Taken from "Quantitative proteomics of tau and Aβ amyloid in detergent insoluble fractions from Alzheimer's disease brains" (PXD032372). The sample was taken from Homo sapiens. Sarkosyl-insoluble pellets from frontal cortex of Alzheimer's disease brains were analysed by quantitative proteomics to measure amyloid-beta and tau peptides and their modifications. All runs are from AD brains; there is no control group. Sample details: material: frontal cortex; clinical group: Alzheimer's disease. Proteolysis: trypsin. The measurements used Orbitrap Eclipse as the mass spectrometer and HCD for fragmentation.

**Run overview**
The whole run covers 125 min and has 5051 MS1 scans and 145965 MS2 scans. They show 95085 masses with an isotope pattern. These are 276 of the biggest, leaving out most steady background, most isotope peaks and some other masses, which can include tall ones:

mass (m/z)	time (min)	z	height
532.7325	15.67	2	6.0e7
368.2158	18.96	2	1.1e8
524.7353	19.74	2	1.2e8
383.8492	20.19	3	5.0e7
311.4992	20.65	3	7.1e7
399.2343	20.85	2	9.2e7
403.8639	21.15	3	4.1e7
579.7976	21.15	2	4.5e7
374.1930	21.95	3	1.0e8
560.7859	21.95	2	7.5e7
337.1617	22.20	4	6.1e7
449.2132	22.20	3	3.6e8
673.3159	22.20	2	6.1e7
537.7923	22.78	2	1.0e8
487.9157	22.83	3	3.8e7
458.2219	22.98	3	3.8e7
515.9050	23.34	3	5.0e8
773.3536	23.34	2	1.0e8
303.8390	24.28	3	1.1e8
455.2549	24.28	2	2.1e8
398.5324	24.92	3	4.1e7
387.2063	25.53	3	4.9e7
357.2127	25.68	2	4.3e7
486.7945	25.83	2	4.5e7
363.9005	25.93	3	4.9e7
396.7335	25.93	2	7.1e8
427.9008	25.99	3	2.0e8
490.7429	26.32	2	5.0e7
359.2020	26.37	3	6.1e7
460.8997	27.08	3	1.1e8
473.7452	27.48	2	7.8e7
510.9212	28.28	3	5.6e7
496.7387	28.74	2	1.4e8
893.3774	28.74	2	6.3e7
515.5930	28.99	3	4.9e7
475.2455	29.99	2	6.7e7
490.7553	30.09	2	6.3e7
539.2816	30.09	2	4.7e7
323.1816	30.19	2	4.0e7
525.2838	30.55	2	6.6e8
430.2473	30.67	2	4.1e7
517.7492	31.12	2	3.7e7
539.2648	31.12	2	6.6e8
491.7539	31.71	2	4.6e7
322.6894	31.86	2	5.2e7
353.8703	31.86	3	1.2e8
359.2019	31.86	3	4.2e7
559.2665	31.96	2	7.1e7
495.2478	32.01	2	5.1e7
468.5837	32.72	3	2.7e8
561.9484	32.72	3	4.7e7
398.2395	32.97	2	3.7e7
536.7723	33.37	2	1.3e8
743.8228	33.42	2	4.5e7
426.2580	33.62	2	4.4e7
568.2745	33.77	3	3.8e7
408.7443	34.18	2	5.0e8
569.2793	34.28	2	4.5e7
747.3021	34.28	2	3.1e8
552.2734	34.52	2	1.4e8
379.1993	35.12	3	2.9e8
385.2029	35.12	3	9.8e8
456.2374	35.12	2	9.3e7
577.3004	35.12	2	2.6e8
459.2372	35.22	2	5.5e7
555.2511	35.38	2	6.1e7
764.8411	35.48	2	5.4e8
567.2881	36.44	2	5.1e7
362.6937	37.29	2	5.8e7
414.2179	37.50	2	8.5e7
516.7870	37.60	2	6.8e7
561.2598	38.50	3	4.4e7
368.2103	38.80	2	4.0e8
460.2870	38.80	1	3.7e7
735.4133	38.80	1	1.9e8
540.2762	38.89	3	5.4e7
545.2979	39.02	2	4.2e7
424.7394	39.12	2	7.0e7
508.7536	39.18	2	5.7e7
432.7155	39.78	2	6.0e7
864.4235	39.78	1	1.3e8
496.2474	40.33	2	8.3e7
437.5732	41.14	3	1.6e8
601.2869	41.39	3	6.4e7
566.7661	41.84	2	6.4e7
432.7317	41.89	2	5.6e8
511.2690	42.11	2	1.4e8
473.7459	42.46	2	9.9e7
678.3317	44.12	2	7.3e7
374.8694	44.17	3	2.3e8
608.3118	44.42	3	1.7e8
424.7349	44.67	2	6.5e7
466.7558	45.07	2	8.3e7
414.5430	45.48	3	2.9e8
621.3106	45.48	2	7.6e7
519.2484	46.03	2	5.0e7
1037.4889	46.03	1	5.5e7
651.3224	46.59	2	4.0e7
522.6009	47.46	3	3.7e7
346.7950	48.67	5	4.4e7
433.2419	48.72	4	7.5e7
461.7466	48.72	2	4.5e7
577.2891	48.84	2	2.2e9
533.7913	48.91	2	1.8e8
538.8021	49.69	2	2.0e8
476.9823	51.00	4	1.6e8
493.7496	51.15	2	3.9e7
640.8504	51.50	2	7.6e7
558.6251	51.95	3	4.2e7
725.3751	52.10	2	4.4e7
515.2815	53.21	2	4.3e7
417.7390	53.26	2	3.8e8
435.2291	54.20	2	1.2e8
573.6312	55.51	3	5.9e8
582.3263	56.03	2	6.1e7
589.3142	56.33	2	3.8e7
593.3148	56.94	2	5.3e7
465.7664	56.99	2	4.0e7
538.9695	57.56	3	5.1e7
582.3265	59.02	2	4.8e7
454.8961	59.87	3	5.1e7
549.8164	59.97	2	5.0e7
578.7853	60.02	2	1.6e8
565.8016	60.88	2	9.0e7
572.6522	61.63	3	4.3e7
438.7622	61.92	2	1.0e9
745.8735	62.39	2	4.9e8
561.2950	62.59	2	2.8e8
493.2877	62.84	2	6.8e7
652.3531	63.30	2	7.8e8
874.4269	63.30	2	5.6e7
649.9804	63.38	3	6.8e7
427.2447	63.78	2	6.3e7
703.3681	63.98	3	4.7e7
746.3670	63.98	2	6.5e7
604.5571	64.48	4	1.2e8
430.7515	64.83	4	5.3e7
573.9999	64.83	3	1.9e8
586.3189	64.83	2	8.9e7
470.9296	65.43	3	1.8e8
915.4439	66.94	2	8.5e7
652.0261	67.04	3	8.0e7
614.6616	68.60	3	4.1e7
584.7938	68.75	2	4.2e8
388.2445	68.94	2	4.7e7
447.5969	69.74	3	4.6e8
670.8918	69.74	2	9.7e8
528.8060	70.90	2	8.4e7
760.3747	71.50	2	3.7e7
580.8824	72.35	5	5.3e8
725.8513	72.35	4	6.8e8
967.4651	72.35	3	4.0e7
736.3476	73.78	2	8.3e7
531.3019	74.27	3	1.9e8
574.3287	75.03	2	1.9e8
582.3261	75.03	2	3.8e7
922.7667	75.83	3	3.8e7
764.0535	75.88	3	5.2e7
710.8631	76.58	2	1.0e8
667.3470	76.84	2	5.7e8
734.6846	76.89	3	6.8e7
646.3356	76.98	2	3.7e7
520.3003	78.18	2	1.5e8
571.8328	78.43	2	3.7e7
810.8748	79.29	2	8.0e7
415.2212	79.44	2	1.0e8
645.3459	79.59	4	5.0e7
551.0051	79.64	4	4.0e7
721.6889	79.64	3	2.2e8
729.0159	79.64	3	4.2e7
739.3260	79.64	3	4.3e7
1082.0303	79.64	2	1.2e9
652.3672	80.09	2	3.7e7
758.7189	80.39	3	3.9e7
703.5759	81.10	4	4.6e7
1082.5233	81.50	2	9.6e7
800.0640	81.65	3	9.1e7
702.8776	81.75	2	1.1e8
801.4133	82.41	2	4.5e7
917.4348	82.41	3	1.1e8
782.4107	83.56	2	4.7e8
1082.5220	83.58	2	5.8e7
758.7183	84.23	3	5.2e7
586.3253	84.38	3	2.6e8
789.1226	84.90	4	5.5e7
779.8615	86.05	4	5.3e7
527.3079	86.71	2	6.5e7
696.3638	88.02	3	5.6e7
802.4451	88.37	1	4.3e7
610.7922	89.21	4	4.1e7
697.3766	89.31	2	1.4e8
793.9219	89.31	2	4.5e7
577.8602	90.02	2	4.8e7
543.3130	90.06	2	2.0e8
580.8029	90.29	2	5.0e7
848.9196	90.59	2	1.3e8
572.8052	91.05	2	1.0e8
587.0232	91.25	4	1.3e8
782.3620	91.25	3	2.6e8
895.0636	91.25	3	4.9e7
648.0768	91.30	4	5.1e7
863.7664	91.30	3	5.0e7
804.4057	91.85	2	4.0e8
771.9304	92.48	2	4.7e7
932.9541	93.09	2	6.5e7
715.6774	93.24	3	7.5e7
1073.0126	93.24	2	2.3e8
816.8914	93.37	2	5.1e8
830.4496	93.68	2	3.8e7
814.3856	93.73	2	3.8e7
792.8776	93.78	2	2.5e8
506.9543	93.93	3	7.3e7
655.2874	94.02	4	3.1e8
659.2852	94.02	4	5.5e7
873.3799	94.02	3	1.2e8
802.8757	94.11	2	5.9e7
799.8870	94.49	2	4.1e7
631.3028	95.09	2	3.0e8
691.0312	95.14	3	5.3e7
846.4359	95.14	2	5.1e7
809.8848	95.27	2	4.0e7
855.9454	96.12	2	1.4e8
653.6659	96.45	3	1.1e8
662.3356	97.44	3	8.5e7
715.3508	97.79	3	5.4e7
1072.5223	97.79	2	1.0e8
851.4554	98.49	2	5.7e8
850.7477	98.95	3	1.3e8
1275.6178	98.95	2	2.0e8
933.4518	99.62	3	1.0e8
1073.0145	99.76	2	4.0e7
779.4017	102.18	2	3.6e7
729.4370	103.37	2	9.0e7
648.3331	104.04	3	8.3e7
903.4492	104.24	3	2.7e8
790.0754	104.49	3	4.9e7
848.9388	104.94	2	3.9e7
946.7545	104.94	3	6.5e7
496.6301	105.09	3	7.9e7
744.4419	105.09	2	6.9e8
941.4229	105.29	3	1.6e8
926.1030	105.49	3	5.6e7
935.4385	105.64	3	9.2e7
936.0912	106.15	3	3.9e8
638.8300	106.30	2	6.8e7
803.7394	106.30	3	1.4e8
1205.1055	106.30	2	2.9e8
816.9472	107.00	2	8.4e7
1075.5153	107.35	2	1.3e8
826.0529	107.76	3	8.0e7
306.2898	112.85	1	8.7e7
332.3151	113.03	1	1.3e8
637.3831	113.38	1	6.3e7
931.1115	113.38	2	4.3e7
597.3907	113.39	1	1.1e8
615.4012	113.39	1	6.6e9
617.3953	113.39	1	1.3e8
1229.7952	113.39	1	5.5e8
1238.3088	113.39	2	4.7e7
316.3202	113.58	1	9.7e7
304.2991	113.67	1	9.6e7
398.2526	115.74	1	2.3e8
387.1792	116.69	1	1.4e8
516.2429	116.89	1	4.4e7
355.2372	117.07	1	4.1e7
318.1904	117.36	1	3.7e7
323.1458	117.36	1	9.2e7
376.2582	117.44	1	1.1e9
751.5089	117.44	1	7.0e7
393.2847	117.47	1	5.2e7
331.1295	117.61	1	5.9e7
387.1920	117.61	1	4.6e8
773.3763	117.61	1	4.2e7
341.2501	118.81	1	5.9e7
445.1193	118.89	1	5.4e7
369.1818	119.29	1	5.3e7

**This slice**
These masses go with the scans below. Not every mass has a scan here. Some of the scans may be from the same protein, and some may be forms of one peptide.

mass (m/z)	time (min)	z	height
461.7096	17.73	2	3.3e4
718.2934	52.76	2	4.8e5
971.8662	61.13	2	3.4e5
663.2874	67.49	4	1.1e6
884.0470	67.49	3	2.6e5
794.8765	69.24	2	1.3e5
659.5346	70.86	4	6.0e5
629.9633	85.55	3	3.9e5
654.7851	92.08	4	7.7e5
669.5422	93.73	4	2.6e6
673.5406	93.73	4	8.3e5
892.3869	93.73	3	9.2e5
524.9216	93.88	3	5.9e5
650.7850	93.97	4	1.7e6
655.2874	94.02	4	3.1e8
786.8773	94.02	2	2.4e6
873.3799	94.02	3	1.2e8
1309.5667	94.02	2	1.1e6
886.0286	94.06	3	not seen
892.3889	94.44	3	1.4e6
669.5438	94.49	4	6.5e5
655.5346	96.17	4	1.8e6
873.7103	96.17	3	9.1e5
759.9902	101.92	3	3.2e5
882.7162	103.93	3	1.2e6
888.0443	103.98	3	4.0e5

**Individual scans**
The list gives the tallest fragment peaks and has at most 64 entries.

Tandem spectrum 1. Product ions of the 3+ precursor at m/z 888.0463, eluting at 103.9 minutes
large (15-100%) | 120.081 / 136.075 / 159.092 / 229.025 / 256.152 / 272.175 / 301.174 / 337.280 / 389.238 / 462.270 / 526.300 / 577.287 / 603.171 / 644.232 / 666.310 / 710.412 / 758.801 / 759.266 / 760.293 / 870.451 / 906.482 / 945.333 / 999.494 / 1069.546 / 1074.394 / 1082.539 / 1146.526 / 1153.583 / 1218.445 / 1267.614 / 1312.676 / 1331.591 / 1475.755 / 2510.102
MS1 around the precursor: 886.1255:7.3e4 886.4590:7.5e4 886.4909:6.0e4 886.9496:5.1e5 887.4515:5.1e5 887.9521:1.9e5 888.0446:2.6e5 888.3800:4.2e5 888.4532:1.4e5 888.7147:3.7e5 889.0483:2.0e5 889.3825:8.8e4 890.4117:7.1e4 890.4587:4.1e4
Hits:
1. (+27.99)-KPDC(+57.02)DDWESGLNAM(+15.99)EC(+57.02)ALHLEK: 85%
Protein: Ferritin heavy chain (FTH1, P02794)
Peak annotations: 159.09 is W immonium | 389.24 is y3 | 526.30 is y4 | 603.17 is int. PDC(+57.02)DD | 644.23 is b5 | 666.31 is y11^2 | 710.41 is y6 | 758.80 is b13^2 | 759.27 is b6 | 870.45 is y7 | 945.33 is b7 | 999.49 is y8 | 1074.39 is b8 | 1146.53 is y9 | 1218.45 is b10 | 1267.61 is y11-CH4SO | 1331.59 is y11

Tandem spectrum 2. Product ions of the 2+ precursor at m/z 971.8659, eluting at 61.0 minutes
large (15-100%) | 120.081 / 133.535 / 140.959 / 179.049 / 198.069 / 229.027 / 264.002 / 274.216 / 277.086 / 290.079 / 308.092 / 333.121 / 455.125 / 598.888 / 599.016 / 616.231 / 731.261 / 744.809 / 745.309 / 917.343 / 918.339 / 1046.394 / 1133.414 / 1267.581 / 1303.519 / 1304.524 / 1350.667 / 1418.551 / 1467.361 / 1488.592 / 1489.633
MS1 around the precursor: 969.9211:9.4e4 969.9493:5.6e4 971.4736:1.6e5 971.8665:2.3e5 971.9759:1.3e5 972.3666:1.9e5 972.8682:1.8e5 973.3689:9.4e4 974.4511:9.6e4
Hits:
1. KPDC(+57.02)DDWESGLNAM(+15.99)EC(+57.02): 99%
Protein: Ferritin heavy chain (FTH1, P02794)
Peak annotations: 179.05 is y1 | 277.09 is int. M(+15.99)E | 290.08 is y2-H2O | 308.09 is y2 | 333.12 is int. NAM(+15.99) | 455.13 is y3 | 616.23 is b5 | 731.26 is b6 | 744.81 is b13^2 | 745.31 is b13^2 13C | 917.34 is b7 | 918.34 is b7 13C | 1046.39 is b8 | 1133.41 is b9 | 1303.52 is b11 | 1304.52 is b11 13C | 1488.59 is b13

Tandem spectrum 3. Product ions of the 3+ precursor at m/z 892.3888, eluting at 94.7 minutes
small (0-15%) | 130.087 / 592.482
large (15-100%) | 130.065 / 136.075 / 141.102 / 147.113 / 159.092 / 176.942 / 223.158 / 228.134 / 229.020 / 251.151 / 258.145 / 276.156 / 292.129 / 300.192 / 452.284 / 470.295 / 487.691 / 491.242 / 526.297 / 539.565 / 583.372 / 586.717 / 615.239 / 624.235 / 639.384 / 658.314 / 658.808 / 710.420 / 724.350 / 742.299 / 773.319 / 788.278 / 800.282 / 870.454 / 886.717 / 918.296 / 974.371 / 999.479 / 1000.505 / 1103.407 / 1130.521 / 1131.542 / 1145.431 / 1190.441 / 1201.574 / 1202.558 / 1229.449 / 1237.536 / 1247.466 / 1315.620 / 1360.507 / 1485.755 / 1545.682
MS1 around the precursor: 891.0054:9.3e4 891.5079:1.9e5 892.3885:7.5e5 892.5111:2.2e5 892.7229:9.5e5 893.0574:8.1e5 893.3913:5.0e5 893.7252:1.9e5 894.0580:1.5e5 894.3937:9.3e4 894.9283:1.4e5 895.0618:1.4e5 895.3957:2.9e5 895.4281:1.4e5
Hits:
1. (+57.02)-KPDC(+57.02)DDWESGLNAMEC(+57.02)ALHLEK: 45%
2. K(+57.02)PDC(+57.02)DDWESGLNAMEC(+57.02)ALHLEK: 15%
3. KPD(+57.02)C(+57.02)DDWESGLNAMEC(+57.02)ALHLEK: 5%
4. KPDC(+57.02)D(+57.02)DWESGLNAMEC(+57.02)ALHLEK: 5%
Protein: Ferritin heavy chain (FTH1, P02794), if the peptide is right
Peak annotations for the first candidate: 130.09 is y1-NH3 | 147.11 is y1 | 159.09 is W immonium | 223.16 is int. LH-CO | 228.13 is int. LN | 251.15 is int. LH | 258.15 is y2-H2O | 276.16 is y2 | 487.69 is b7^2 | 491.24 is y8-H2O^2 | 526.30 is y4 | 586.72 is b9-H2O^2 | 615.24 is b10-H2O^2 | 624.24 is b10^2 | 639.38 is y5 | 658.31 is y11^2 | 710.42 is y6 | 773.32 is b13^2 | 788.28 is b6 | 870.45 is y7 | 886.72 is prec-NH3^3 | 974.37 is b7 | 999.48 is y8 | 1103.41 is b8 | 1130.52 is y9 | 1190.44 is b9 | 1201.57 is y10 | 1229.45 is b10-H2O | 1247.47 is b10 | 1315.62 is y11

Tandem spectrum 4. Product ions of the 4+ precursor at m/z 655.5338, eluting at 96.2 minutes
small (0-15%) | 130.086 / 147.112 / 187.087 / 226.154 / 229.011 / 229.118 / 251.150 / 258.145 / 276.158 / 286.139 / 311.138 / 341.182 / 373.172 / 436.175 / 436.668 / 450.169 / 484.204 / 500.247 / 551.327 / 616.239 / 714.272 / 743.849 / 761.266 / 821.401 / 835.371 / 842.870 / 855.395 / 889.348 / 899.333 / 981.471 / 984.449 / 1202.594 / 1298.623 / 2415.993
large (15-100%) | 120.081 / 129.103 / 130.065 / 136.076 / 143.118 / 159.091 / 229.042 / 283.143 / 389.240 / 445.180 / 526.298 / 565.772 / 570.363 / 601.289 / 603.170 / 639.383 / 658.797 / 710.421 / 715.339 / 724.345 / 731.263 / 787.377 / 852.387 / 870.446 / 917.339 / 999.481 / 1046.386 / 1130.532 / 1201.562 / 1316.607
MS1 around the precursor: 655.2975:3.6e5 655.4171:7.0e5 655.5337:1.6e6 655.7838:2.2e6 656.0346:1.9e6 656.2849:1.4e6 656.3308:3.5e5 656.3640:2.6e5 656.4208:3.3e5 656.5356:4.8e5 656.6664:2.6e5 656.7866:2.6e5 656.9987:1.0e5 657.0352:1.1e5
Relative to scan 1, the neutral mass is about 43.01 Da lighter. Recurring here: scan 1's y3, y4, y6, y7 and y8.
Hits:
1. KPDC(+57.02)DDWESGLN(+0.98)AMEC(+57.02)ALHLEK: 99%
Protein: Ferritin heavy chain (FTH1, P02794)
Peak annotations: 129.10 is y1-H2O | 130.09 is y1-NH3 | 147.11 is y1 | 159.09 is W immonium | 226.15 is b2 | 229.12 is int. LN(+0.98) | 251.15 is int. LH | 258.15 is y2-H2O | 276.16 is y2 | 286.14 is int. GLN(+0.98) | 341.18 is b3 | 373.17 is int. SGLN(+0.98) | 389.24 is y3 | 450.17 is b7-H2O^2 | 500.25 is y8^2 | 526.30 is y4 | 565.77 is y9^2 | 601.29 is y10^2 | 603.17 is int. PDC(+57.02)DD | 616.24 is b5 | 639.38 is y5 | 658.80 is y11^2 | 710.42 is y6 | 715.34 is y12^2 | 731.26 is b6 | 743.85 is y13^2 | 787.38 is y14^2 | 842.87 is y15-H2O^2 | 870.45 is y7 | 889.35 is a7 | 899.33 is b7-H2O | 917.34 is b7 | 981.47 is y8-H2O | 999.48 is y8 | 1046.39 is b8 | 1130.53 is y9 | 1201.56 is y10 | 1316.61 is y11

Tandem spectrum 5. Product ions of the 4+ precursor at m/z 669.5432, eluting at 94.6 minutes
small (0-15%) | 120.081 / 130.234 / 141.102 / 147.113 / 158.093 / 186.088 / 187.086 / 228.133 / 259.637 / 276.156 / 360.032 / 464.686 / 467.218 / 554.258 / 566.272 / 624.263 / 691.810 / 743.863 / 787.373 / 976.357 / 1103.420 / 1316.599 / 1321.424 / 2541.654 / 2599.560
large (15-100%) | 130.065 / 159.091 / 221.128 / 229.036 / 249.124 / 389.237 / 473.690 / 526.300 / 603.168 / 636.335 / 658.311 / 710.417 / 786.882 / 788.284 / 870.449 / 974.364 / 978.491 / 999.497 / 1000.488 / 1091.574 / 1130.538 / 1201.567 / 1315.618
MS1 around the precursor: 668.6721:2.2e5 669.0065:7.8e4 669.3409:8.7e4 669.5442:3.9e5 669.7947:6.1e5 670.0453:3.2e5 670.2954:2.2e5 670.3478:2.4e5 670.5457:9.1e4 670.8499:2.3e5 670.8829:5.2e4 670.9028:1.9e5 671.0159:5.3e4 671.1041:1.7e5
Hits:
1. (+57.02)-KPDC(+57.02)DDWESGLNAMEC(+57.02)ALHLEK: 30%
2. K(+57.02)PDC(+57.02)DDWESGLNAMEC(+57.02)ALHLEK: 20%
3. KPDC(+57.02)D(+57.02)DWESGLNAMEC(+57.02)ALHLEK: 5%
4. KPDC(+57.02)DD(+57.02)WESGLNAMEC(+57.02)ALHLEK: 5%
Protein: Ferritin heavy chain (FTH1, P02794), if the peptide is right
Peak annotations for the first candidate: 147.11 is y1 | 158.09 is int. NA-CO | 159.09 is W immonium | 186.09 is int. NA | 228.13 is int. LN | 276.16 is y2 | 389.24 is y3 | 526.30 is y4 | 603.17 is int. PDC(+57.02)DD | 658.31 is y11^2 | 710.42 is y6 | 786.88 is y14^2 | 788.28 is b6 | 870.45 is y7 | 974.36 is b7 | 999.50 is y8 | 1103.42 is b8 | 1130.54 is y9 | 1201.57 is y10 | 1315.62 is y11

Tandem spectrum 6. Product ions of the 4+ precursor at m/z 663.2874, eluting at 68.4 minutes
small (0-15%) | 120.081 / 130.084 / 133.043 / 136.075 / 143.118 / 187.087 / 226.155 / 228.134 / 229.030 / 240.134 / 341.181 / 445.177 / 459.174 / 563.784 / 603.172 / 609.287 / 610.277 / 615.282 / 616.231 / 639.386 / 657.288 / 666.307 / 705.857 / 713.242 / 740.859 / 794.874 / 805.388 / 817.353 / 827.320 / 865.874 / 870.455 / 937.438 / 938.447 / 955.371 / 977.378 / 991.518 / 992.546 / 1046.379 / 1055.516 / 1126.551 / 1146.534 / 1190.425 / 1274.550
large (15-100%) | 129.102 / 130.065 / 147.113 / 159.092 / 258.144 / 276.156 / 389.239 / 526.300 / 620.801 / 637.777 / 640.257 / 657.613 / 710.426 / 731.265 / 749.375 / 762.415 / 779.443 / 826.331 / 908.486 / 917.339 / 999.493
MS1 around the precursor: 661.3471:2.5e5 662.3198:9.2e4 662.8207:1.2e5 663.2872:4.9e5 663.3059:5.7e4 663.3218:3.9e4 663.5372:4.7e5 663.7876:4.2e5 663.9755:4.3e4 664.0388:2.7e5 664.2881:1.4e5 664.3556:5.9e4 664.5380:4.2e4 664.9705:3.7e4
Relative to scan 4, the neutral mass is about 31.01 Da heavier. Recurring here: scan 4's y1, y2, y3, y4, y5, y6, y7 and y8.
Hits:
1. KPDC(+57.02)DDWESGLNAM(+31.99)EC(+57.02)ALHLEK: 85%
Protein: Ferritin heavy chain (FTH1, P02794)
Peak annotations: 129.10 is y1-H2O | 130.08 is y1-NH3 | 133.04 is C(cam) immonium | 147.11 is y1 | 159.09 is W immonium | 226.16 is b2 | 228.13 is int. LN | 258.14 is y2-H2O | 276.16 is y2 | 341.18 is b3 | 389.24 is y3 | 459.17 is b7^2 | 526.30 is y4 | 603.17 is int. PDC(+57.02)DD | 616.23 is b5 | 639.39 is y5 | 710.43 is y6 | 713.24 is b6-H2O | 731.27 is b6 | 826.33 is b14^2 | 870.46 is y7 | 917.34 is b7 | 999.49 is y8 | 1046.38 is b8 | 1190.43 is b10

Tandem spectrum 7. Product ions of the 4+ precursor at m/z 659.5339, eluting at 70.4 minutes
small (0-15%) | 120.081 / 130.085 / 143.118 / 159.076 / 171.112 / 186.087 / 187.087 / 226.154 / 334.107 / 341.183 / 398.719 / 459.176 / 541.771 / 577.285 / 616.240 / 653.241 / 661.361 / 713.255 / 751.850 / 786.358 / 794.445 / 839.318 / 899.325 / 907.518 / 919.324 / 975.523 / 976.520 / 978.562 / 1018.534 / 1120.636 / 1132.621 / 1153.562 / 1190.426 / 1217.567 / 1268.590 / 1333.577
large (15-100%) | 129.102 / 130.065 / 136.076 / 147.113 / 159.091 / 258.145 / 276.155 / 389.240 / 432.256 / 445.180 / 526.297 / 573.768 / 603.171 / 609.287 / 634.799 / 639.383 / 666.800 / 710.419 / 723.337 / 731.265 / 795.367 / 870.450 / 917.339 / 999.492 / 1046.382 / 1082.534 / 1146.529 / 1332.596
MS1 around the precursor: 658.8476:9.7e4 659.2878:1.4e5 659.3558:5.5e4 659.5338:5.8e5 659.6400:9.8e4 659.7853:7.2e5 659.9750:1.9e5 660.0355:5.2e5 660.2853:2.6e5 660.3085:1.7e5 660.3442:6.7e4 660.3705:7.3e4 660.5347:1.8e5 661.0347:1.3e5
Compared with scan 4, the neutral mass is about 16.00 Da heavier. Shared peaks include scan 4's y1, y2, y3, y4, y5, y6, y7 and y8. Moved by the same mass, divided by the ion's charge: that scan's y9 to 1146.53, y9^2 to 573.77, y10 to 1217.57, y10^2 to 609.29, y11 to 1332.60.
Hits:
1. KPDC(+57.02)DDWESGLN(+0.98)AM(+15.99)EC(+57.02)ALHLEK: 99%
Protein: Ferritin heavy chain (FTH1, P02794)
Peak annotations: 129.10 is y1-H2O | 130.09 is y1-NH3 | 143.12 is int. GL-CO | 147.11 is y1 | 159.09 is W immonium | 171.11 is int. GL | 226.15 is b2 | 258.15 is y2-H2O | 276.16 is y2 | 334.11 is int. N(+0.98)AM(+15.99) | 341.18 is b3 | 389.24 is y3 | 459.18 is b7^2 | 526.30 is y4 | 541.77 is y9-CH4SO^2 | 573.77 is y9^2 | 577.29 is y10-CH4SO^2 | 603.17 is int. PDC(+57.02)DD | 609.29 is y10^2 | 616.24 is b5 | 634.80 is y11-CH4SO^2 | 639.38 is y5 | 666.80 is y11^2 | 710.42 is y6 | 713.26 is b6-H2O | 723.34 is y12^2 | 731.27 is b6 | 751.85 is y13^2 | 786.36 is y14-H2O^2 | 795.37 is y14^2 | 870.45 is y7 | 899.33 is b7-H2O | 917.34 is b7 | 999.49 is y8 | 1046.38 is b8 | 1082.53 is y9-CH4SO | 1146.53 is y9 | 1153.56 is y10-CH4SO | 1217.57 is y10 | 1268.59 is y11-CH4SO | 1332.60 is y11

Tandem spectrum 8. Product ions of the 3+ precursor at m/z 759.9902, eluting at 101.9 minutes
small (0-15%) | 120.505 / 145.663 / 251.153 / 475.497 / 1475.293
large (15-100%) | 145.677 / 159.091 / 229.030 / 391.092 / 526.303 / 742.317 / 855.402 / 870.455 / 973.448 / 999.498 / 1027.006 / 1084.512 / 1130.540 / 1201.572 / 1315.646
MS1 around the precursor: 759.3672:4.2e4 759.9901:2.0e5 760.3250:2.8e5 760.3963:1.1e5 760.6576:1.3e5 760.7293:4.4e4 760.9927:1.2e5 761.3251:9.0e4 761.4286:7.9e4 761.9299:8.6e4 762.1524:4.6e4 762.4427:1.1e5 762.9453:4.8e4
Against scan 4, this peptide measures about 341.16 Da lighter. The peaks in common include scan 4's y4, y7, y8, y9 and y10.
Hits:
1. C(+57.02)DDWESGLNAMEC(+57.02)ALHLEK: 90%
Protein: Ferritin heavy chain (FTH1, P02794)
Peak annotations: 159.09 is W immonium | 391.09 is b3 | 526.30 is y4 | 870.46 is y7 | 999.50 is y8 | 1130.54 is y9 | 1201.57 is y10

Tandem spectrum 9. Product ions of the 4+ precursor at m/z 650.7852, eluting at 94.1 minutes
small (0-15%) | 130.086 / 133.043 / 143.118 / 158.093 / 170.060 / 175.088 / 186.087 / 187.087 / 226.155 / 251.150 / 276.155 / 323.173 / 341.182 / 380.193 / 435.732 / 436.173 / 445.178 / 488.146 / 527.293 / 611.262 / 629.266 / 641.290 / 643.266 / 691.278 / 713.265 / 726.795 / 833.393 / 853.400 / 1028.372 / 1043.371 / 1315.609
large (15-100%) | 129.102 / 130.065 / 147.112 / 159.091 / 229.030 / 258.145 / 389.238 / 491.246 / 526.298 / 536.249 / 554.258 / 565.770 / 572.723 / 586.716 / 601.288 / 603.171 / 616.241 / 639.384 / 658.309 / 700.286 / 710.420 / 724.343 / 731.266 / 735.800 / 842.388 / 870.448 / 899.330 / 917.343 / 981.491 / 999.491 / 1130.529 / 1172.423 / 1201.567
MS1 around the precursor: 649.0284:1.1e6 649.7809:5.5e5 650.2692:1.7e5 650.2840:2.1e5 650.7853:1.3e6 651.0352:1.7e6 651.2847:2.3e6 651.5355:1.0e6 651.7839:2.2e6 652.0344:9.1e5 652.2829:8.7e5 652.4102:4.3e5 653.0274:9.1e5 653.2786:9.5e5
Compared with scan 4, this peptide measures about 18.99 Da lighter. Recurring here: that scan's y5, y6, y7, y8, y9, y9^2, y10 and y10^2.
Hits:
1. KPDC(+57.02)DDWE(-18.01)SGLNAMEC(+57.02)ALHLEK: 65%
2. KPDC(+57.02)DDWES(-18.01)GLNAMEC(+57.02)ALHLEK: 25%
Protein: Ferritin heavy chain (FTH1, P02794)
Peak annotations for the first candidate: 129.10 is y1-H2O | 130.09 is y1-NH3 | 133.04 is C(cam) immonium | 147.11 is y1 | 158.09 is int. NA-CO | 159.09 is W immonium | 186.09 is int. NA | 226.16 is b2 | 251.15 is int. LH | 258.15 is y2-H2O | 276.16 is y2 | 323.17 is b3-H2O | 341.18 is b3 | 380.19 is int. HLE | 389.24 is y3 | 435.73 is y7^2 | 488.15 is int. PDC(+57.02)D | 491.25 is y8-H2O^2 | 526.30 is y4 | 565.77 is y9^2 | 586.72 is b10^2 | 601.29 is y10^2 | 603.17 is int. PDC(+57.02)DD | 616.24 is b5 | 639.38 is y5 | 643.27 is b11^2 | 658.31 is y11^2 | 691.28 is b12-H2O^2 | 700.29 is b12^2 | 710.42 is y6 | 726.80 is b13-H2O^2 | 731.27 is b6 | 735.80 is b13^2 | 833.39 is y15-H2O^2 | 842.39 is y15^2 | 870.45 is y7 | 899.33 is b7-H2O | 917.34 is b7 | 981.49 is y8-H2O | 999.49 is y8 | 1028.37 is b8 | 1130.53 is y9 | 1172.42 is b10 | 1201.57 is y10 | 1315.61 is y11

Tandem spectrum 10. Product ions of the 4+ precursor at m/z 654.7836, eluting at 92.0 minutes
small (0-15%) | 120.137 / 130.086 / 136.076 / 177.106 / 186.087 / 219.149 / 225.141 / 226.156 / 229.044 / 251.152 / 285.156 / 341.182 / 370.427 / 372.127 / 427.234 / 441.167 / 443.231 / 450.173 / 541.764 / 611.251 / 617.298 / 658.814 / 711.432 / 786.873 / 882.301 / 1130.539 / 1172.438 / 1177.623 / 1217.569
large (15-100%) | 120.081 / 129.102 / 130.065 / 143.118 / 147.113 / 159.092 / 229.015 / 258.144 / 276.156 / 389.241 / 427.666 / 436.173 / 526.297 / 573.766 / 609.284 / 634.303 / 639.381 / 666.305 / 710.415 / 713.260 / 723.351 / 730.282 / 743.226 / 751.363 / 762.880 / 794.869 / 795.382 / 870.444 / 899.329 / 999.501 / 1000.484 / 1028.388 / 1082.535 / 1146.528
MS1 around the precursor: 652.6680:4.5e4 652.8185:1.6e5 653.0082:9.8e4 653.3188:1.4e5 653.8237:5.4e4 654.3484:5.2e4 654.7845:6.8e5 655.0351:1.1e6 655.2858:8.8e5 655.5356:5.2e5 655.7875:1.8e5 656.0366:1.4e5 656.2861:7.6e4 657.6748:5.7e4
Hits:
1. KPDC(+57.02)D(-18.01)DWESGLNAM(+15.99)EC(+57.02)ALHLEK: 40%
2. KPDC(+57.02)DD(-18.01)WESGLNAM(+15.99)EC(+57.02)ALHLEK: 40%
3. KPD(-18.01)C(+57.02)DDWESGLNAM(+15.99)EC(+57.02)ALHLEK: 10%
Protein: Ferritin heavy chain (FTH1, P02794)
Peak annotations for the first candidate: 129.10 is y1-H2O | 130.09 is y1-NH3 | 147.11 is y1 | 159.09 is W immonium | 186.09 is int. NA | 226.16 is b2 | 251.15 is int. LH | 258.14 is y2-H2O | 276.16 is y2 | 285.16 is int. GLN | 341.18 is b3 | 389.24 is y3 | 441.17 is b7-H2O^2 | 450.17 is b7^2 | 526.30 is y4 | 573.77 is y9^2 | 609.28 is y10^2 | 639.38 is y5 | 666.31 is y11^2 | 710.42 is y6 | 713.26 is b6 | 751.36 is y13^2 | 762.88 is y14-CH4SO^2 | 794.87 is y14^2 | 870.44 is y7 | 882.30 is b7-NH3 | 899.33 is b7 | 999.50 is y8 | 1028.39 is b8 | 1082.54 is y9-CH4SO | 1146.53 is y9 | 1172.44 is b10 | 1217.57 is y10

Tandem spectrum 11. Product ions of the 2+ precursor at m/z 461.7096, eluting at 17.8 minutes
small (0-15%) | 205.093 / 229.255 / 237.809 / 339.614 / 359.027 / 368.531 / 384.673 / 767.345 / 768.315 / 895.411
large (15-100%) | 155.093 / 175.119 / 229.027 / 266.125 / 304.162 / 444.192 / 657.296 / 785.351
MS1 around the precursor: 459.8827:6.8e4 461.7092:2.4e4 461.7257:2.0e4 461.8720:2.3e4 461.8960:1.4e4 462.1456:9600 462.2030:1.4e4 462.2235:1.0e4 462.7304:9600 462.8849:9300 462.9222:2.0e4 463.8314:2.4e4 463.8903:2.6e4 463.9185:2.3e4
Hits:
1. HQSHEER: 95%
Protein: Ferritin heavy chain (FTH1, P02794)
Peak annotations: 175.12 is y1 | 266.13 is b2 | 304.16 is y2 | 657.30 is y5 | 767.35 is y6-H2O | 785.35 is y6

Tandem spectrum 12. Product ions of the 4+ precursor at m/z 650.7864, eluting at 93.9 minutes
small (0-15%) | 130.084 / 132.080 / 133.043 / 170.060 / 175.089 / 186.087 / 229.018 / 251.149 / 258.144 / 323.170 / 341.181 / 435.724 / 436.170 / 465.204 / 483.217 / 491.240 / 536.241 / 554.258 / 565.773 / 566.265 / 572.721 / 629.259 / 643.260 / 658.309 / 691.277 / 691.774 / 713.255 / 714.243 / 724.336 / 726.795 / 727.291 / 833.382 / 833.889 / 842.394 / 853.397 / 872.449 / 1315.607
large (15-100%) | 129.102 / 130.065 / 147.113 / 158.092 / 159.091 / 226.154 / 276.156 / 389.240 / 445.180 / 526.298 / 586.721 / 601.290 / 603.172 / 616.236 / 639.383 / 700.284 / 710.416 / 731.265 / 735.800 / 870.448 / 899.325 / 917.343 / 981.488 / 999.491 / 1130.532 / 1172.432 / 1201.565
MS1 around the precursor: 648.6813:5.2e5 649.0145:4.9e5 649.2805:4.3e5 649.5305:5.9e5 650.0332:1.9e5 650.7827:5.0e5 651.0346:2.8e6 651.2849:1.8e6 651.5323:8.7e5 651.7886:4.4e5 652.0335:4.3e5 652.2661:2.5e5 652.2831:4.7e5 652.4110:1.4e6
Against scan 4, the neutral mass is about 18.99 Da lighter. Recurring here: that scan's y5, y6, y7, y8, y9, y9^2, y10 and y10^2.
Hits:
1. KPDC(+57.02)DDWES(-18.01)GLNAMEC(+57.02)ALHLEK: 55%
2. KPDC(+57.02)DDWE(-18.01)SGLNAMEC(+57.02)ALHLEK: 35%
Protein: Ferritin heavy chain (FTH1, P02794)
Peak annotations for the first candidate: 129.10 is y1-H2O | 130.08 is y1-NH3 | 133.04 is C(cam) immonium | 147.11 is y1 | 158.09 is int. NA-CO | 159.09 is W immonium | 186.09 is int. NA | 226.15 is b2 | 251.15 is int. LH | 258.14 is y2-H2O | 276.16 is y2 | 323.17 is b3-H2O | 341.18 is b3 | 389.24 is y3 | 435.72 is y7^2 | 491.24 is y8-H2O^2 | 526.30 is y4 | 565.77 is y9^2 | 586.72 is b10^2 | 601.29 is y10^2 | 603.17 is int. PDC(+57.02)DD | 616.24 is b5 | 639.38 is y5 | 643.26 is b11^2 | 658.31 is y11^2 | 691.28 is b12-H2O^2 | 691.77 is b12-NH3^2 | 700.28 is b12^2 | 710.42 is y6 | 713.26 is b6-H2O | 714.24 is b6-NH3 | 726.80 is b13-H2O^2 | 727.29 is b13-NH3^2 | 731.27 is b6 | 735.80 is b13^2 | 833.38 is y15-H2O^2 | 833.89 is y15-NH3^2 | 842.39 is y15^2 | 870.45 is y7 | 899.33 is b7-H2O | 917.34 is b7 | 981.49 is y8-H2O | 999.49 is y8 | 1130.53 is y9 | 1172.43 is b10 | 1201.57 is y10 | 1315.61 is y11

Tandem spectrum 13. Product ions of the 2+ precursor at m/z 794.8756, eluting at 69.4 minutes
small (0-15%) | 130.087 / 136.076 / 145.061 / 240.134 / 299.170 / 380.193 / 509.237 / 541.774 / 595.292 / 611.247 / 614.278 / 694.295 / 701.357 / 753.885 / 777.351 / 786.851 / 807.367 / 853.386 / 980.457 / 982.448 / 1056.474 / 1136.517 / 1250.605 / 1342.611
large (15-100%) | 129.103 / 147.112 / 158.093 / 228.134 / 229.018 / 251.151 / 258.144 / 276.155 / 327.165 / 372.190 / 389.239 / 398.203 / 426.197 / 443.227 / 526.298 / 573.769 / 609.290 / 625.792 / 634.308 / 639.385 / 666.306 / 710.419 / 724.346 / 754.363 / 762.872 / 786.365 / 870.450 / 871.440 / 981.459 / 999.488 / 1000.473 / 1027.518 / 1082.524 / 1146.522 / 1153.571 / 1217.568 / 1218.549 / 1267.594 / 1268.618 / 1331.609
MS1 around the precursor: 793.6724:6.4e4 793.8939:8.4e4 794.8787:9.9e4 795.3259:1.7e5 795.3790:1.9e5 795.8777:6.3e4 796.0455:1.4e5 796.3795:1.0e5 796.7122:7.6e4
Compared with scan 8, this peptide measures about 689.21 Da lighter. Recurring here: scan 8's y4, y7 and y8.
Hits:
1. SGLNAM(+15.99)EC(+57.02)ALHLEK: 99%
Protein: Ferritin heavy chain (FTH1, P02794)
Peak annotations: 129.10 is y1-H2O | 130.09 is y1-NH3 | 145.06 is b2 | 147.11 is y1 | 228.13 is int. LN | 240.13 is b3-H2O | 251.15 is int. LH | 258.14 is b3 | 276.16 is y2 | 299.17 is int. LNA | 372.19 is b4 | 380.19 is int. HLE | 389.24 is y3 | 426.20 is b5-NH3 | 443.23 is b5 | 526.30 is y4 | 573.77 is y9^2 | 609.29 is y10^2 | 634.31 is y11-CH4SO^2 | 639.39 is y5 | 666.31 is y11^2 | 710.42 is y6 | 762.87 is prec-CH4SO^2 | 786.37 is prec-NH3^2 | 870.45 is y7 | 982.45 is y8-NH3 | 999.49 is y8 | 1082.52 is y9-CH4SO | 1136.52 is b11-CH4SO | 1146.52 is y9 | 1153.57 is y10-CH4SO | 1217.57 is y10 | 1331.61 is y11

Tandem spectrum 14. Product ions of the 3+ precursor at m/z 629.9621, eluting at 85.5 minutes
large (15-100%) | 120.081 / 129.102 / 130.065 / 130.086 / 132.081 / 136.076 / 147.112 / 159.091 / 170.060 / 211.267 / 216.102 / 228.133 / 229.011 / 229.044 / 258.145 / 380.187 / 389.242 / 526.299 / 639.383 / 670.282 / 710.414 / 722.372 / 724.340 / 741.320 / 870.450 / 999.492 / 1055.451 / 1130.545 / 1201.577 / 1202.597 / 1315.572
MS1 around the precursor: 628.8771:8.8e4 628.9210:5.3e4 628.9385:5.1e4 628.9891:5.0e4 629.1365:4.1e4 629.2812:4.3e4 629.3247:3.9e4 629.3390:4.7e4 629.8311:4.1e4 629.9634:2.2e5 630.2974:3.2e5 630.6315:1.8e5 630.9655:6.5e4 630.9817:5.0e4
Relative to scan 8, the neutral mass is about 390.08 Da lighter. Shared peaks include that scan's y4, y7, y8, y9 and y10.
Hits:
1. WESGLNAMEC(+57.02)ALHLEK: 99%
Protein: Ferritin heavy chain (FTH1, P02794)
Peak annotations: 129.10 is y1-H2O | 130.09 is y1-NH3 | 147.11 is y1 | 159.09 is W immonium | 228.13 is int. LN | 258.15 is y2-H2O | 389.24 is y3 | 526.30 is y4 | 639.38 is y5 | 670.28 is b6-NH3 | 710.41 is y6 | 741.32 is b7-NH3 | 870.45 is y7 | 999.49 is y8 | 1130.55 is y9 | 1201.58 is y10

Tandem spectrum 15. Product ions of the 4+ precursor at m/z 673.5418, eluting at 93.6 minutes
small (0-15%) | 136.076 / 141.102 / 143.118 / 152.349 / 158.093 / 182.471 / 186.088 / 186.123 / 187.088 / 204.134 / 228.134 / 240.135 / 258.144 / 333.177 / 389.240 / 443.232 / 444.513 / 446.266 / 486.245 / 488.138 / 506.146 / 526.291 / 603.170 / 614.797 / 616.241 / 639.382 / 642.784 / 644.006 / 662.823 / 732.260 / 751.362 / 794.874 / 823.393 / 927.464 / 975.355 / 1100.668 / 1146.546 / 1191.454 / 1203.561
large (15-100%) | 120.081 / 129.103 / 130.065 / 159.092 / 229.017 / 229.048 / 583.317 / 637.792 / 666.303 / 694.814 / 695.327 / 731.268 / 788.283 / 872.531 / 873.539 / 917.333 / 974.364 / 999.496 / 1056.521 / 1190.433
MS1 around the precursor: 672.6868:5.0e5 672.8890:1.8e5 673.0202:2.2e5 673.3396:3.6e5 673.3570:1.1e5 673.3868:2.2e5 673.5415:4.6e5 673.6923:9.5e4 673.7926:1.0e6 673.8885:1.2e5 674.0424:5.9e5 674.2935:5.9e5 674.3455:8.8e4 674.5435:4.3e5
Hits:
1. KPDC(+57.02)DDWESGLNAM(+15.99)EC(+57.02)ALHLEK(+57.02): 50%
2. KPDC(+57.02)DDWESGLNAM(+15.99)EC(+57.02)ALH(+57.02)LEK: 15%
Protein: Ferritin heavy chain (FTH1, P02794), if the peptide is right
Peak annotations for the first candidate: 159.09 is W immonium | 186.12 is y1-H2O | 204.13 is y1 | 240.14 is int. SGL-H2O | 258.14 is int. SGL | 333.18 is y2 | 446.27 is y3 | 583.32 is y4 | 603.17 is int. PDC(+57.02)DD | 616.24 is b5 | 637.79 is y10^2 | 662.82 is y11-CH4SO^2 | 694.81 is y11^2 | 731.27 is b6 | 751.36 is y12^2 | 823.39 is y14^2 | 917.33 is b7 | 927.46 is y7 | 1056.52 is y8 | 1190.43 is b10 | 1203.56 is y9

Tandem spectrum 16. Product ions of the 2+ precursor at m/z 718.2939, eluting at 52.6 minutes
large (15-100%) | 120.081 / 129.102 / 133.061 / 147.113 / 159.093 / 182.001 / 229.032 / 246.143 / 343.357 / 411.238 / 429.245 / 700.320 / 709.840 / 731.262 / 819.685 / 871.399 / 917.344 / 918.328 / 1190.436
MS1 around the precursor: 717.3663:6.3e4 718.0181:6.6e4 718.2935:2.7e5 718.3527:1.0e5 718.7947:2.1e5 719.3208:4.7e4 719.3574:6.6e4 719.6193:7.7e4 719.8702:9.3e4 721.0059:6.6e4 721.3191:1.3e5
Against scan 6, this peptide measures about 1214.55 Da lighter. Recurring here: scan 6's b6, b7 and b10.
Hits:
1. KPDC(+57.02)DDWESGLN: 90%
Protein: Ferritin heavy chain (FTH1, P02794)
Peak annotations: 133.06 is y1 | 159.09 is W immonium | 246.14 is y2 | 731.26 is b6 | 917.34 is b7 | 1190.44 is b10

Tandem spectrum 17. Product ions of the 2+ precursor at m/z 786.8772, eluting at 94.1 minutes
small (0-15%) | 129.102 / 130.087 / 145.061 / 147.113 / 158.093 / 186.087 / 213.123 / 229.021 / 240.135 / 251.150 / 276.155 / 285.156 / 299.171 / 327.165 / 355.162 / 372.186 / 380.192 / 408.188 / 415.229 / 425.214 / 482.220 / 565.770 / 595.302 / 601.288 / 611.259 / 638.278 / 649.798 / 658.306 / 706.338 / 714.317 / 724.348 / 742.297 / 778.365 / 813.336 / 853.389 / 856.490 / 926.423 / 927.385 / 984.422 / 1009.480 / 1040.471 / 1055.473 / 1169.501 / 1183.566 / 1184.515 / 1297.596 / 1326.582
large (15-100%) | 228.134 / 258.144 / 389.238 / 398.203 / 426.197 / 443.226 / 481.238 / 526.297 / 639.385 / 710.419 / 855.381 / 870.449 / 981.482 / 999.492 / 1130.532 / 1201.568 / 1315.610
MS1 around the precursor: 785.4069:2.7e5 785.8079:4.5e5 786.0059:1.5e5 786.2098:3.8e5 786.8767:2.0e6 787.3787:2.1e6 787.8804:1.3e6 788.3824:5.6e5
Against scan 13, the neutral mass is about 16.00 Da lighter. Shared peaks include that scan's y1, y2, y3, y4, y5, y6, y7 and y8. Moved by the same mass, divided by the ion's charge: that scan's y9 to 1130.53, y9^2 to 565.77, y10 to 1201.57, y10^2 to 601.29, y11 to 1315.61.
Hits:
1. SGLNAMEC(+57.02)ALHLEK: 99%
Protein: Ferritin heavy chain (FTH1, P02794)
Peak annotations: 129.10 is y1-H2O | 130.09 is y1-NH3 | 145.06 is b2 | 147.11 is y1 | 158.09 is int. NA-CO | 186.09 is int. NA | 228.13 is int. LN | 240.14 is b3-H2O | 251.15 is int. LH | 258.14 is b3 | 276.16 is y2 | 285.16 is int. GLN | 299.17 is int. LNA | 355.16 is b4-NH3 | 372.19 is b4 | 380.19 is int. HLE | 389.24 is y3 | 415.23 is a5 | 425.21 is b5-H2O | 426.20 is b5-NH3 | 443.23 is b5 | 482.22 is int. C(+57.02)ALH | 526.30 is y4 | 565.77 is y9^2 | 601.29 is y10^2 | 639.39 is y5 | 649.80 is y11-NH3^2 | 658.31 is y11^2 | 706.34 is y12-NH3^2 | 710.42 is y6 | 778.37 is prec-NH3^2 | 870.45 is y7 | 981.48 is y8-H2O | 999.49 is y8 | 1130.53 is y9 | 1183.57 is y10-H2O | 1184.52 is b11 | 1201.57 is y10 | 1297.60 is b12 | 1315.61 is y11

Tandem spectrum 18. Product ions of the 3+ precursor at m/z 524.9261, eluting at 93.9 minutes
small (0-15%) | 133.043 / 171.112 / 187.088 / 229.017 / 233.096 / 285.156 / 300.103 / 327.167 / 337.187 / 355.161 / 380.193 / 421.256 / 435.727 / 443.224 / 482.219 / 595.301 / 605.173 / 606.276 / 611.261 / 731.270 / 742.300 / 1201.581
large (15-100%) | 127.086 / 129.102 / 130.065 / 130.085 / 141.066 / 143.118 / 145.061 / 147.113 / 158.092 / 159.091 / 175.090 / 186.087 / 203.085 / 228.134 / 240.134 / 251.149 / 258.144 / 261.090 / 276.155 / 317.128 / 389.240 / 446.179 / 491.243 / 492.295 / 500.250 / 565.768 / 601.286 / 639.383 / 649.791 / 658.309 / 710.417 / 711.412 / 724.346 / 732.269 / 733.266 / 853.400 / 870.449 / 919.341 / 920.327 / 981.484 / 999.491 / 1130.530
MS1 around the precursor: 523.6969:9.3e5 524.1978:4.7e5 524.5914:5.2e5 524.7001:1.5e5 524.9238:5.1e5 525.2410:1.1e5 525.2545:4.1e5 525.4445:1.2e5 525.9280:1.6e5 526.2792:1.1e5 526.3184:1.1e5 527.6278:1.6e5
The same neutral mass as scan 17, in a different charge state and at about the same time. The peaks in common include scan 17's y5, y6, y7, y8, y9, y9^2, y10^2 and y11^2.
Hits:
1. SGLNAMEC(+57.02)ALHLEK: 90%
Protein: Ferritin heavy chain (FTH1, P02794)
Peak annotations: 129.10 is y1-H2O | 130.09 is y1-NH3 | 133.04 is C(cam) immonium | 143.12 is int. GL-CO | 145.06 is b2 | 147.11 is y1 | 158.09 is int. NA-CO | 171.11 is int. GL | 175.09 is int. AM-CO | 186.09 is int. NA | 203.09 is int. AM | 228.13 is int. LN | 233.10 is int. ME-CO | 240.13 is b3-H2O | 251.15 is int. LH | 258.14 is b3 | 261.09 is int. ME | 276.16 is y2 | 285.16 is int. GLN | 317.13 is int. NAM | 355.16 is b4-NH3 | 380.19 is int. HLE | 389.24 is y3 | 435.73 is y7^2 | 443.22 is b5 | 482.22 is int. C(+57.02)ALH | 491.24 is y8-H2O^2 | 500.25 is y8^2 | 565.77 is y9^2 | 601.29 is y10^2 | 639.38 is y5 | 649.79 is y11-NH3^2 | 658.31 is y11^2 | 710.42 is y6 | 870.45 is y7 | 981.48 is y8-H2O | 999.49 is y8 | 1130.53 is y9

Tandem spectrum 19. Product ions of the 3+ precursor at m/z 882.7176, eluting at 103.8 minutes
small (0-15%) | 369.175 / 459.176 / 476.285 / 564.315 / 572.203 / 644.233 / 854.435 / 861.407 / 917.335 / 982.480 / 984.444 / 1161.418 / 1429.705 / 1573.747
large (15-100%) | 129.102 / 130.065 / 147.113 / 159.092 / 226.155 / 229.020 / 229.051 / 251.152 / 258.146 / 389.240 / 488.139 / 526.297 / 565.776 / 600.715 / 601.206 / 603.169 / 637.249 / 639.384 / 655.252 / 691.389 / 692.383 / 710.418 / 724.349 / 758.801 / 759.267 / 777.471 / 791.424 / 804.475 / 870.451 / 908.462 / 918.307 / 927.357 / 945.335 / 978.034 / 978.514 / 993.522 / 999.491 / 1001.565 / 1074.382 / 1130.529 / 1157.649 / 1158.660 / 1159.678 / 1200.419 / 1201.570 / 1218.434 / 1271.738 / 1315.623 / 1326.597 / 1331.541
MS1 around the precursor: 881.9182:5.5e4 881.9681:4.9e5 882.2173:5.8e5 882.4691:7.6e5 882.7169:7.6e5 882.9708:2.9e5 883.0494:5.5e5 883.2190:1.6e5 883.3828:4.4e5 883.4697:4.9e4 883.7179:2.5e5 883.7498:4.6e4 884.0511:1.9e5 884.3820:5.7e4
Hits:
1. (+27.99)-KPDC(+57.02)DDWESGLNAMEC(+57.02)ALHLEK: 30%
Protein: Ferritin heavy chain (FTH1, P02794), if the peptide is right
Peak annotations: 129.10 is a1 | 147.11 is y1 | 159.09 is W immonium | 226.16 is a2 | 251.15 is int. LH | 258.15 is y2-H2O | 369.18 is b3 | 389.24 is y3 | 526.30 is y4 | 565.78 is y9^2 | 572.20 is b9-H2O^2 | 600.72 is b10-H2O^2 | 601.21 is b10-NH3^2 | 603.17 is int. PDC(+57.02)DD | 639.38 is y5 | 644.23 is b5 | 710.42 is y6 | 758.80 is b13^2 | 759.27 is b6 | 870.45 is y7 | 945.34 is b7 | 982.48 is y8-NH3 | 999.49 is y8 | 1074.38 is b8 | 1130.53 is y9 | 1161.42 is b9 | 1200.42 is b10-H2O | 1201.57 is y10 | 1218.43 is b10 | 1315.62 is y11 | 1331.54 is b11

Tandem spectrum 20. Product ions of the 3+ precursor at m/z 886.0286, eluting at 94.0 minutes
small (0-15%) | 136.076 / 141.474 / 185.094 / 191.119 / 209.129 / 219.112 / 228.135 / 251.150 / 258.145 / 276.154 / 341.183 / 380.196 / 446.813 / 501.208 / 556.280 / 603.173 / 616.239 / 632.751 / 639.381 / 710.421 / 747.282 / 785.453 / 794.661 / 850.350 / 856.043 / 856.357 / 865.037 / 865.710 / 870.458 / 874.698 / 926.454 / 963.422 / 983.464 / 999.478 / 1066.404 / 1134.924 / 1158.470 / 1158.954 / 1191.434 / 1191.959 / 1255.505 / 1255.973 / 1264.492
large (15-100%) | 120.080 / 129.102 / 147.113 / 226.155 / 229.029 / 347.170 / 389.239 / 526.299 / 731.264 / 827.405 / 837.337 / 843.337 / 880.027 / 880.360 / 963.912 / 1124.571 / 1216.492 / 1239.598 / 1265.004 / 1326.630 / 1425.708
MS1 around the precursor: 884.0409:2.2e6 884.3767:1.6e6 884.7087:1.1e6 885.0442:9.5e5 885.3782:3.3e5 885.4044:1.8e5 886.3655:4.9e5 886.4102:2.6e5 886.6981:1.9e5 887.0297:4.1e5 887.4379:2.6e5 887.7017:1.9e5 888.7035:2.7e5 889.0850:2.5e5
Against scan 6, this peptide measures about 5.94 Da heavier. Recurring here: that scan's y1, y2, y3, y4, y5, y6, y7 and y8.
Hits:
1. KPDC(+57.02)DDWESGLNAMEC(+57.02)ALHLEK with a calcium ion in place of two protons (+37.947 Da); the site is not settled: 90%
Protein: Ferritin heavy chain (FTH1, P02794)
Peak annotations: 129.10 is y1-H2O | 147.11 is y1 | 209.13 is b2-NH3 | 226.16 is b2 | 258.15 is y2-H2O | 276.15 is y2 | 341.18 is b3 | 380.20 is int. HLE | 389.24 is y3 | 501.21 is b4 | 526.30 is y4 | 603.17 is int. PDC(+57.02)DD | 616.24 is b5 | 639.38 is y5 | 710.42 is y6 | 731.26 is b6 | 843.34 is y21^3 | 870.46 is y7 | 880.03 is prec-H2O^3 | 880.36 is prec-NH3^3 | 963.42 is y16^2 | 999.48 is y8 | 1158.47 is y19^2 | 1255.51 is b21^2 | 1255.97 is y21-NH3^2 | 1264.49 is y21^2 | 1265.00 is y21^2 13C

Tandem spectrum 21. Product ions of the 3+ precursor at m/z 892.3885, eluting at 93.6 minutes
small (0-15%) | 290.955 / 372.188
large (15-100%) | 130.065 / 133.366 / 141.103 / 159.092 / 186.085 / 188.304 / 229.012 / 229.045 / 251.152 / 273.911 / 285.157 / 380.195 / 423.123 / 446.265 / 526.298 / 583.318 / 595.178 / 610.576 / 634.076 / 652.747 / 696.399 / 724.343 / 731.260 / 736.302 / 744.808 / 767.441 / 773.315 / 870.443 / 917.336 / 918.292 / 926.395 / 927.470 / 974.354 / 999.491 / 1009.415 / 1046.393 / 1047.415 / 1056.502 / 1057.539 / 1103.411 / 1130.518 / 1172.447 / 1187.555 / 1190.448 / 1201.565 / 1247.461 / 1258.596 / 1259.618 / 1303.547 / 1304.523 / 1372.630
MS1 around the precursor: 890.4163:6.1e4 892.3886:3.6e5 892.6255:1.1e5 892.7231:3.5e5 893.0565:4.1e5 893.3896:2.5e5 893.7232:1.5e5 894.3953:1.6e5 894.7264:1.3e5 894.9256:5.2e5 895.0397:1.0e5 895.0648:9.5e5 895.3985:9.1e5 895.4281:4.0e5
Hits:
1. KPDC(+57.02)DDWESGLNAMEC(+57.02)ALHLE(+57.02)K: 45%
2. KPDC(+57.02)DDWESGLNAMEC(+57.02)ALH(+57.02)LEK: 20%
3. KPDC(+57.02)DDWESGLNAMEC(+57.02)ALHLEK(+57.02): 5%
Protein: Ferritin heavy chain (FTH1, P02794), if the peptide is right
Peak annotations for the first candidate: 159.09 is W immonium | 251.15 is int. LH | 285.16 is int. GLN | 372.19 is int. SGLN | 446.27 is y3 | 583.32 is y4 | 696.40 is y5 | 731.26 is b6 | 736.30 is b13-NH3^2 | 744.81 is b13^2 | 767.44 is y6 | 917.34 is b7 | 927.47 is y7 | 1046.39 is b8 | 1056.50 is y8 | 1172.45 is b10-H2O | 1187.56 is y9 | 1190.45 is b10 | 1258.60 is y10 | 1303.55 is b11 | 1372.63 is y11

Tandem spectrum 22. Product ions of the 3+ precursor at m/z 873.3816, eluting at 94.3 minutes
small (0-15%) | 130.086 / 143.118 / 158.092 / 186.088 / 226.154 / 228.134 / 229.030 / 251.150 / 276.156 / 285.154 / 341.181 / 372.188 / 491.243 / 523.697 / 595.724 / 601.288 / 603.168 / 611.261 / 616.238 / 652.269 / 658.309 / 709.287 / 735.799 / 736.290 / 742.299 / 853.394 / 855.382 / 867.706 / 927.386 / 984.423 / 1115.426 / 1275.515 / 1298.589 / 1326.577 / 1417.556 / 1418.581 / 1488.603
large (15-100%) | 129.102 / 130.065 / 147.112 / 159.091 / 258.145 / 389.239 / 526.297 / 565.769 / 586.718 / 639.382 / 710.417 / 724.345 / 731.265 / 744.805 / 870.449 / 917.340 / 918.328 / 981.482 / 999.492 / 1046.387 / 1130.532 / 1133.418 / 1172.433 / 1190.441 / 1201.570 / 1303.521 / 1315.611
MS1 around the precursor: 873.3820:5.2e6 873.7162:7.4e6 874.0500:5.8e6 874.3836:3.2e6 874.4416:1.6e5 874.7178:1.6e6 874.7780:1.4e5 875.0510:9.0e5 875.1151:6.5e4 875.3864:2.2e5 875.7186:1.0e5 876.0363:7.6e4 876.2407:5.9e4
Relative to scan 4, this peptide measures about 0.98 Da lighter. Shared peaks include scan 4's y5, y6, y7, y8, y9, y9^2, y10 and y10^2. Moved by the same mass, divided by the ion's charge: scan 4's y11 to 1315.61, y11^2 to 658.31.
Hits:
1. KPDC(+57.02)DDWESGLNAMEC(+57.02)ALHLEK: 99%
Protein: Ferritin heavy chain (FTH1, P02794)
Peak annotations: 129.10 is y1-H2O | 130.09 is y1-NH3 | 147.11 is y1 | 158.09 is int. NA-CO | 159.09 is W immonium | 186.09 is int. NA | 226.15 is b2 | 228.13 is int. LN | 251.15 is int. LH | 258.15 is y2-H2O | 276.16 is y2 | 285.15 is int. GLN | 341.18 is b3 | 372.19 is int. SGLN | 389.24 is y3 | 491.24 is y8-H2O^2 | 523.70 is b8^2 | 526.30 is y4 | 565.77 is y9^2 | 586.72 is b10-H2O^2 | 595.72 is b10^2 | 601.29 is y10^2 | 603.17 is int. PDC(+57.02)DD | 616.24 is b5 | 639.38 is y5 | 652.27 is b11^2 | 658.31 is y11^2 | 709.29 is b12^2 | 710.42 is y6 | 731.27 is b6 | 735.80 is b13-H2O^2 | 736.29 is b13-NH3^2 | 744.81 is b13^2 | 867.71 is prec-NH3^3 | 870.45 is y7 | 917.34 is b7 | 981.48 is y8-H2O | 999.49 is y8 | 1046.39 is b8 | 1130.53 is y9 | 1133.42 is b9 | 1172.43 is b10-H2O | 1190.44 is b10 | 1201.57 is y10 | 1298.59 is y11-NH3 | 1303.52 is b11 | 1315.61 is y11 | 1417.56 is b12 | 1488.60 is b13

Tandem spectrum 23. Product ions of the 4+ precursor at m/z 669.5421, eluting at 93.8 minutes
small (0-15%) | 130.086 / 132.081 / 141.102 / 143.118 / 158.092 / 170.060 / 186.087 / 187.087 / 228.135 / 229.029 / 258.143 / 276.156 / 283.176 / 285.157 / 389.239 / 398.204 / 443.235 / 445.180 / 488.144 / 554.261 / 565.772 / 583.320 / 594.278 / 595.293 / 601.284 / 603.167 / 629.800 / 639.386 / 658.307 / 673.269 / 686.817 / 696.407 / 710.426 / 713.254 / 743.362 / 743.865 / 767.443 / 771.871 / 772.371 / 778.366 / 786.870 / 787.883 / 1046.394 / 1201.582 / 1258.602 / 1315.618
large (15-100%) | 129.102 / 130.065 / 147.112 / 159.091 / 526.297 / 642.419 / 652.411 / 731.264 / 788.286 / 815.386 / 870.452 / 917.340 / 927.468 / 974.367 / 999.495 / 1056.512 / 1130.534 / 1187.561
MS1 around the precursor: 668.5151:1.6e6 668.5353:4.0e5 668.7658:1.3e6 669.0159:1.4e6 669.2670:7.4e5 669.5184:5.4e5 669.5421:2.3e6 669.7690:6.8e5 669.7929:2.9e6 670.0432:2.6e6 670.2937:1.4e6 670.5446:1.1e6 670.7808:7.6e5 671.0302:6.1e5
Hits:
1. KPDC(+57.02)DDWESGLNAMEC(+57.02)ALH(+57.02)LEK: 35%
2. (+57.02)-KPDC(+57.02)DDWESGLNAMEC(+57.02)ALHLEK: 15%
3. K(+57.02)PDC(+57.02)DDWESGLNAMEC(+57.02)ALHLEK: 10%
4. KPDC(+57.02)DDWESGLNAME(+57.02)C(+57.02)ALHLEK: 5%
Protein: Ferritin heavy chain (FTH1, P02794), if the peptide is right
Peak annotations for the first candidate: 129.10 is y1-H2O | 130.09 is y1-NH3 | 147.11 is y1 | 158.09 is int. NA-CO | 159.09 is W immonium | 186.09 is int. NA | 228.14 is int. LN | 258.14 is y2-H2O | 276.16 is y2 | 285.16 is int. GLN | 389.24 is y3 | 488.14 is int. PDC(+57.02)D | 583.32 is y4 | 594.28 is y9^2 | 603.17 is int. PDC(+57.02)DD | 629.80 is y10^2 | 686.82 is y11^2 | 696.41 is y5 | 713.25 is b6-H2O | 731.26 is b6 | 743.36 is y12^2 | 743.87 is y12^2 13C | 767.44 is y6 | 771.87 is y13^2 | 772.37 is y13^2 13C | 815.39 is y14^2 | 917.34 is b7 | 927.47 is y7 | 1046.39 is b8 | 1056.51 is y8 | 1187.56 is y9 | 1258.60 is y10

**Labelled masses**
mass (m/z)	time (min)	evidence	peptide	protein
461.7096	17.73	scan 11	HQSHEER	FTH1
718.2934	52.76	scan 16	KPDC(+57.02)DDWESGLN	FTH1
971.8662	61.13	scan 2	KPDC(+57.02)DDWESGLNAM(+15.99)EC(+57.02)	FTH1
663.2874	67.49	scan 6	KPDC(+57.02)DDWESGLNAM(+31.99)EC(+57.02)ALHLEK	FTH1
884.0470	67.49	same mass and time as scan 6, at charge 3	KPDC(+57.02)DDWESGLNAM(+31.99)EC(+57.02)ALHLEK	FTH1
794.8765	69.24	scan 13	SGLNAM(+15.99)EC(+57.02)ALHLEK	FTH1
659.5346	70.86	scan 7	KPDC(+57.02)DDWESGLN(+0.98)AM(+15.99)EC(+57.02)ALHLEK	FTH1
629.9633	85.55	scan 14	WESGLNAMEC(+57.02)ALHLEK	FTH1
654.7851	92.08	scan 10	KPDC(+57.02)D(-18.01)DWESGLNAM(+15.99)EC(+57.02)ALHLEK (site uncertain)	FTH1
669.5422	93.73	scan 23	KPDC(+57.02)DDWESGLNAMEC(+57.02)ALH(+57.02)LEK (only a guess)	FTH1, if the peptide is right
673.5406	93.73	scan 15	KPDC(+57.02)DDWESGLNAM(+15.99)EC(+57.02)ALHLEK(+57.02) (only a guess)	FTH1, if the peptide is right
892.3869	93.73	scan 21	KPDC(+57.02)DDWESGLNAMEC(+57.02)ALHLE(+57.02)K (only a guess)	FTH1, if the peptide is right
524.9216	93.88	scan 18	SGLNAMEC(+57.02)ALHLEK	FTH1
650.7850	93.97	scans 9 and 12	KPDC(+57.02)DDWE(-18.01)SGLNAMEC(+57.02)ALHLEK (site uncertain)	FTH1
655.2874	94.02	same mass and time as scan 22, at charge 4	KPDC(+57.02)DDWESGLNAMEC(+57.02)ALHLEK	FTH1
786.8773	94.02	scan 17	SGLNAMEC(+57.02)ALHLEK	FTH1
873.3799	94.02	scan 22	KPDC(+57.02)DDWESGLNAMEC(+57.02)ALHLEK	FTH1
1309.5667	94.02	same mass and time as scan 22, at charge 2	KPDC(+57.02)DDWESGLNAMEC(+57.02)ALHLEK	FTH1
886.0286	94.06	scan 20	KPDC(+57.02)DDWESGLNAMEC(+57.02)ALHLEK, carrying a calcium ion in place of two protons (+37.947 Da) at an undetermined site	FTH1
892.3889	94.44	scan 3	(+57.02)-KPDC(+57.02)DDWESGLNAMEC(+57.02)ALHLEK (only a guess)	FTH1, if the peptide is right
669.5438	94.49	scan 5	(+57.02)-KPDC(+57.02)DDWESGLNAMEC(+57.02)ALHLEK (only a guess)	FTH1, if the peptide is right
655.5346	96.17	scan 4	KPDC(+57.02)DDWESGLN(+0.98)AMEC(+57.02)ALHLEK	FTH1
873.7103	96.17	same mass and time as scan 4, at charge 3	KPDC(+57.02)DDWESGLN(+0.98)AMEC(+57.02)ALHLEK	FTH1
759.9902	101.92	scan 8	C(+57.02)DDWESGLNAMEC(+57.02)ALHLEK	FTH1
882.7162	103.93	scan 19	(+27.99)-KPDC(+57.02)DDWESGLNAMEC(+57.02)ALHLEK (only a guess)	FTH1, if the peptide is right
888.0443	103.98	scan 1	(+27.99)-KPDC(+57.02)DDWESGLNAM(+15.99)EC(+57.02)ALHLEK	FTH1

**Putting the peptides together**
- Scans 1, 2, 4, 6, 7, 8, 9, 10, 11, 12, 13, 14, 16, 17, 18, 20 and 22: 7 peptides of Ferritin heavy chain (FTH1, P02794). These scans cover residues 58-64 and 88-109 of its 183 residues. Scans 3, 5, 15, 19, 21 and 23 may belong here too.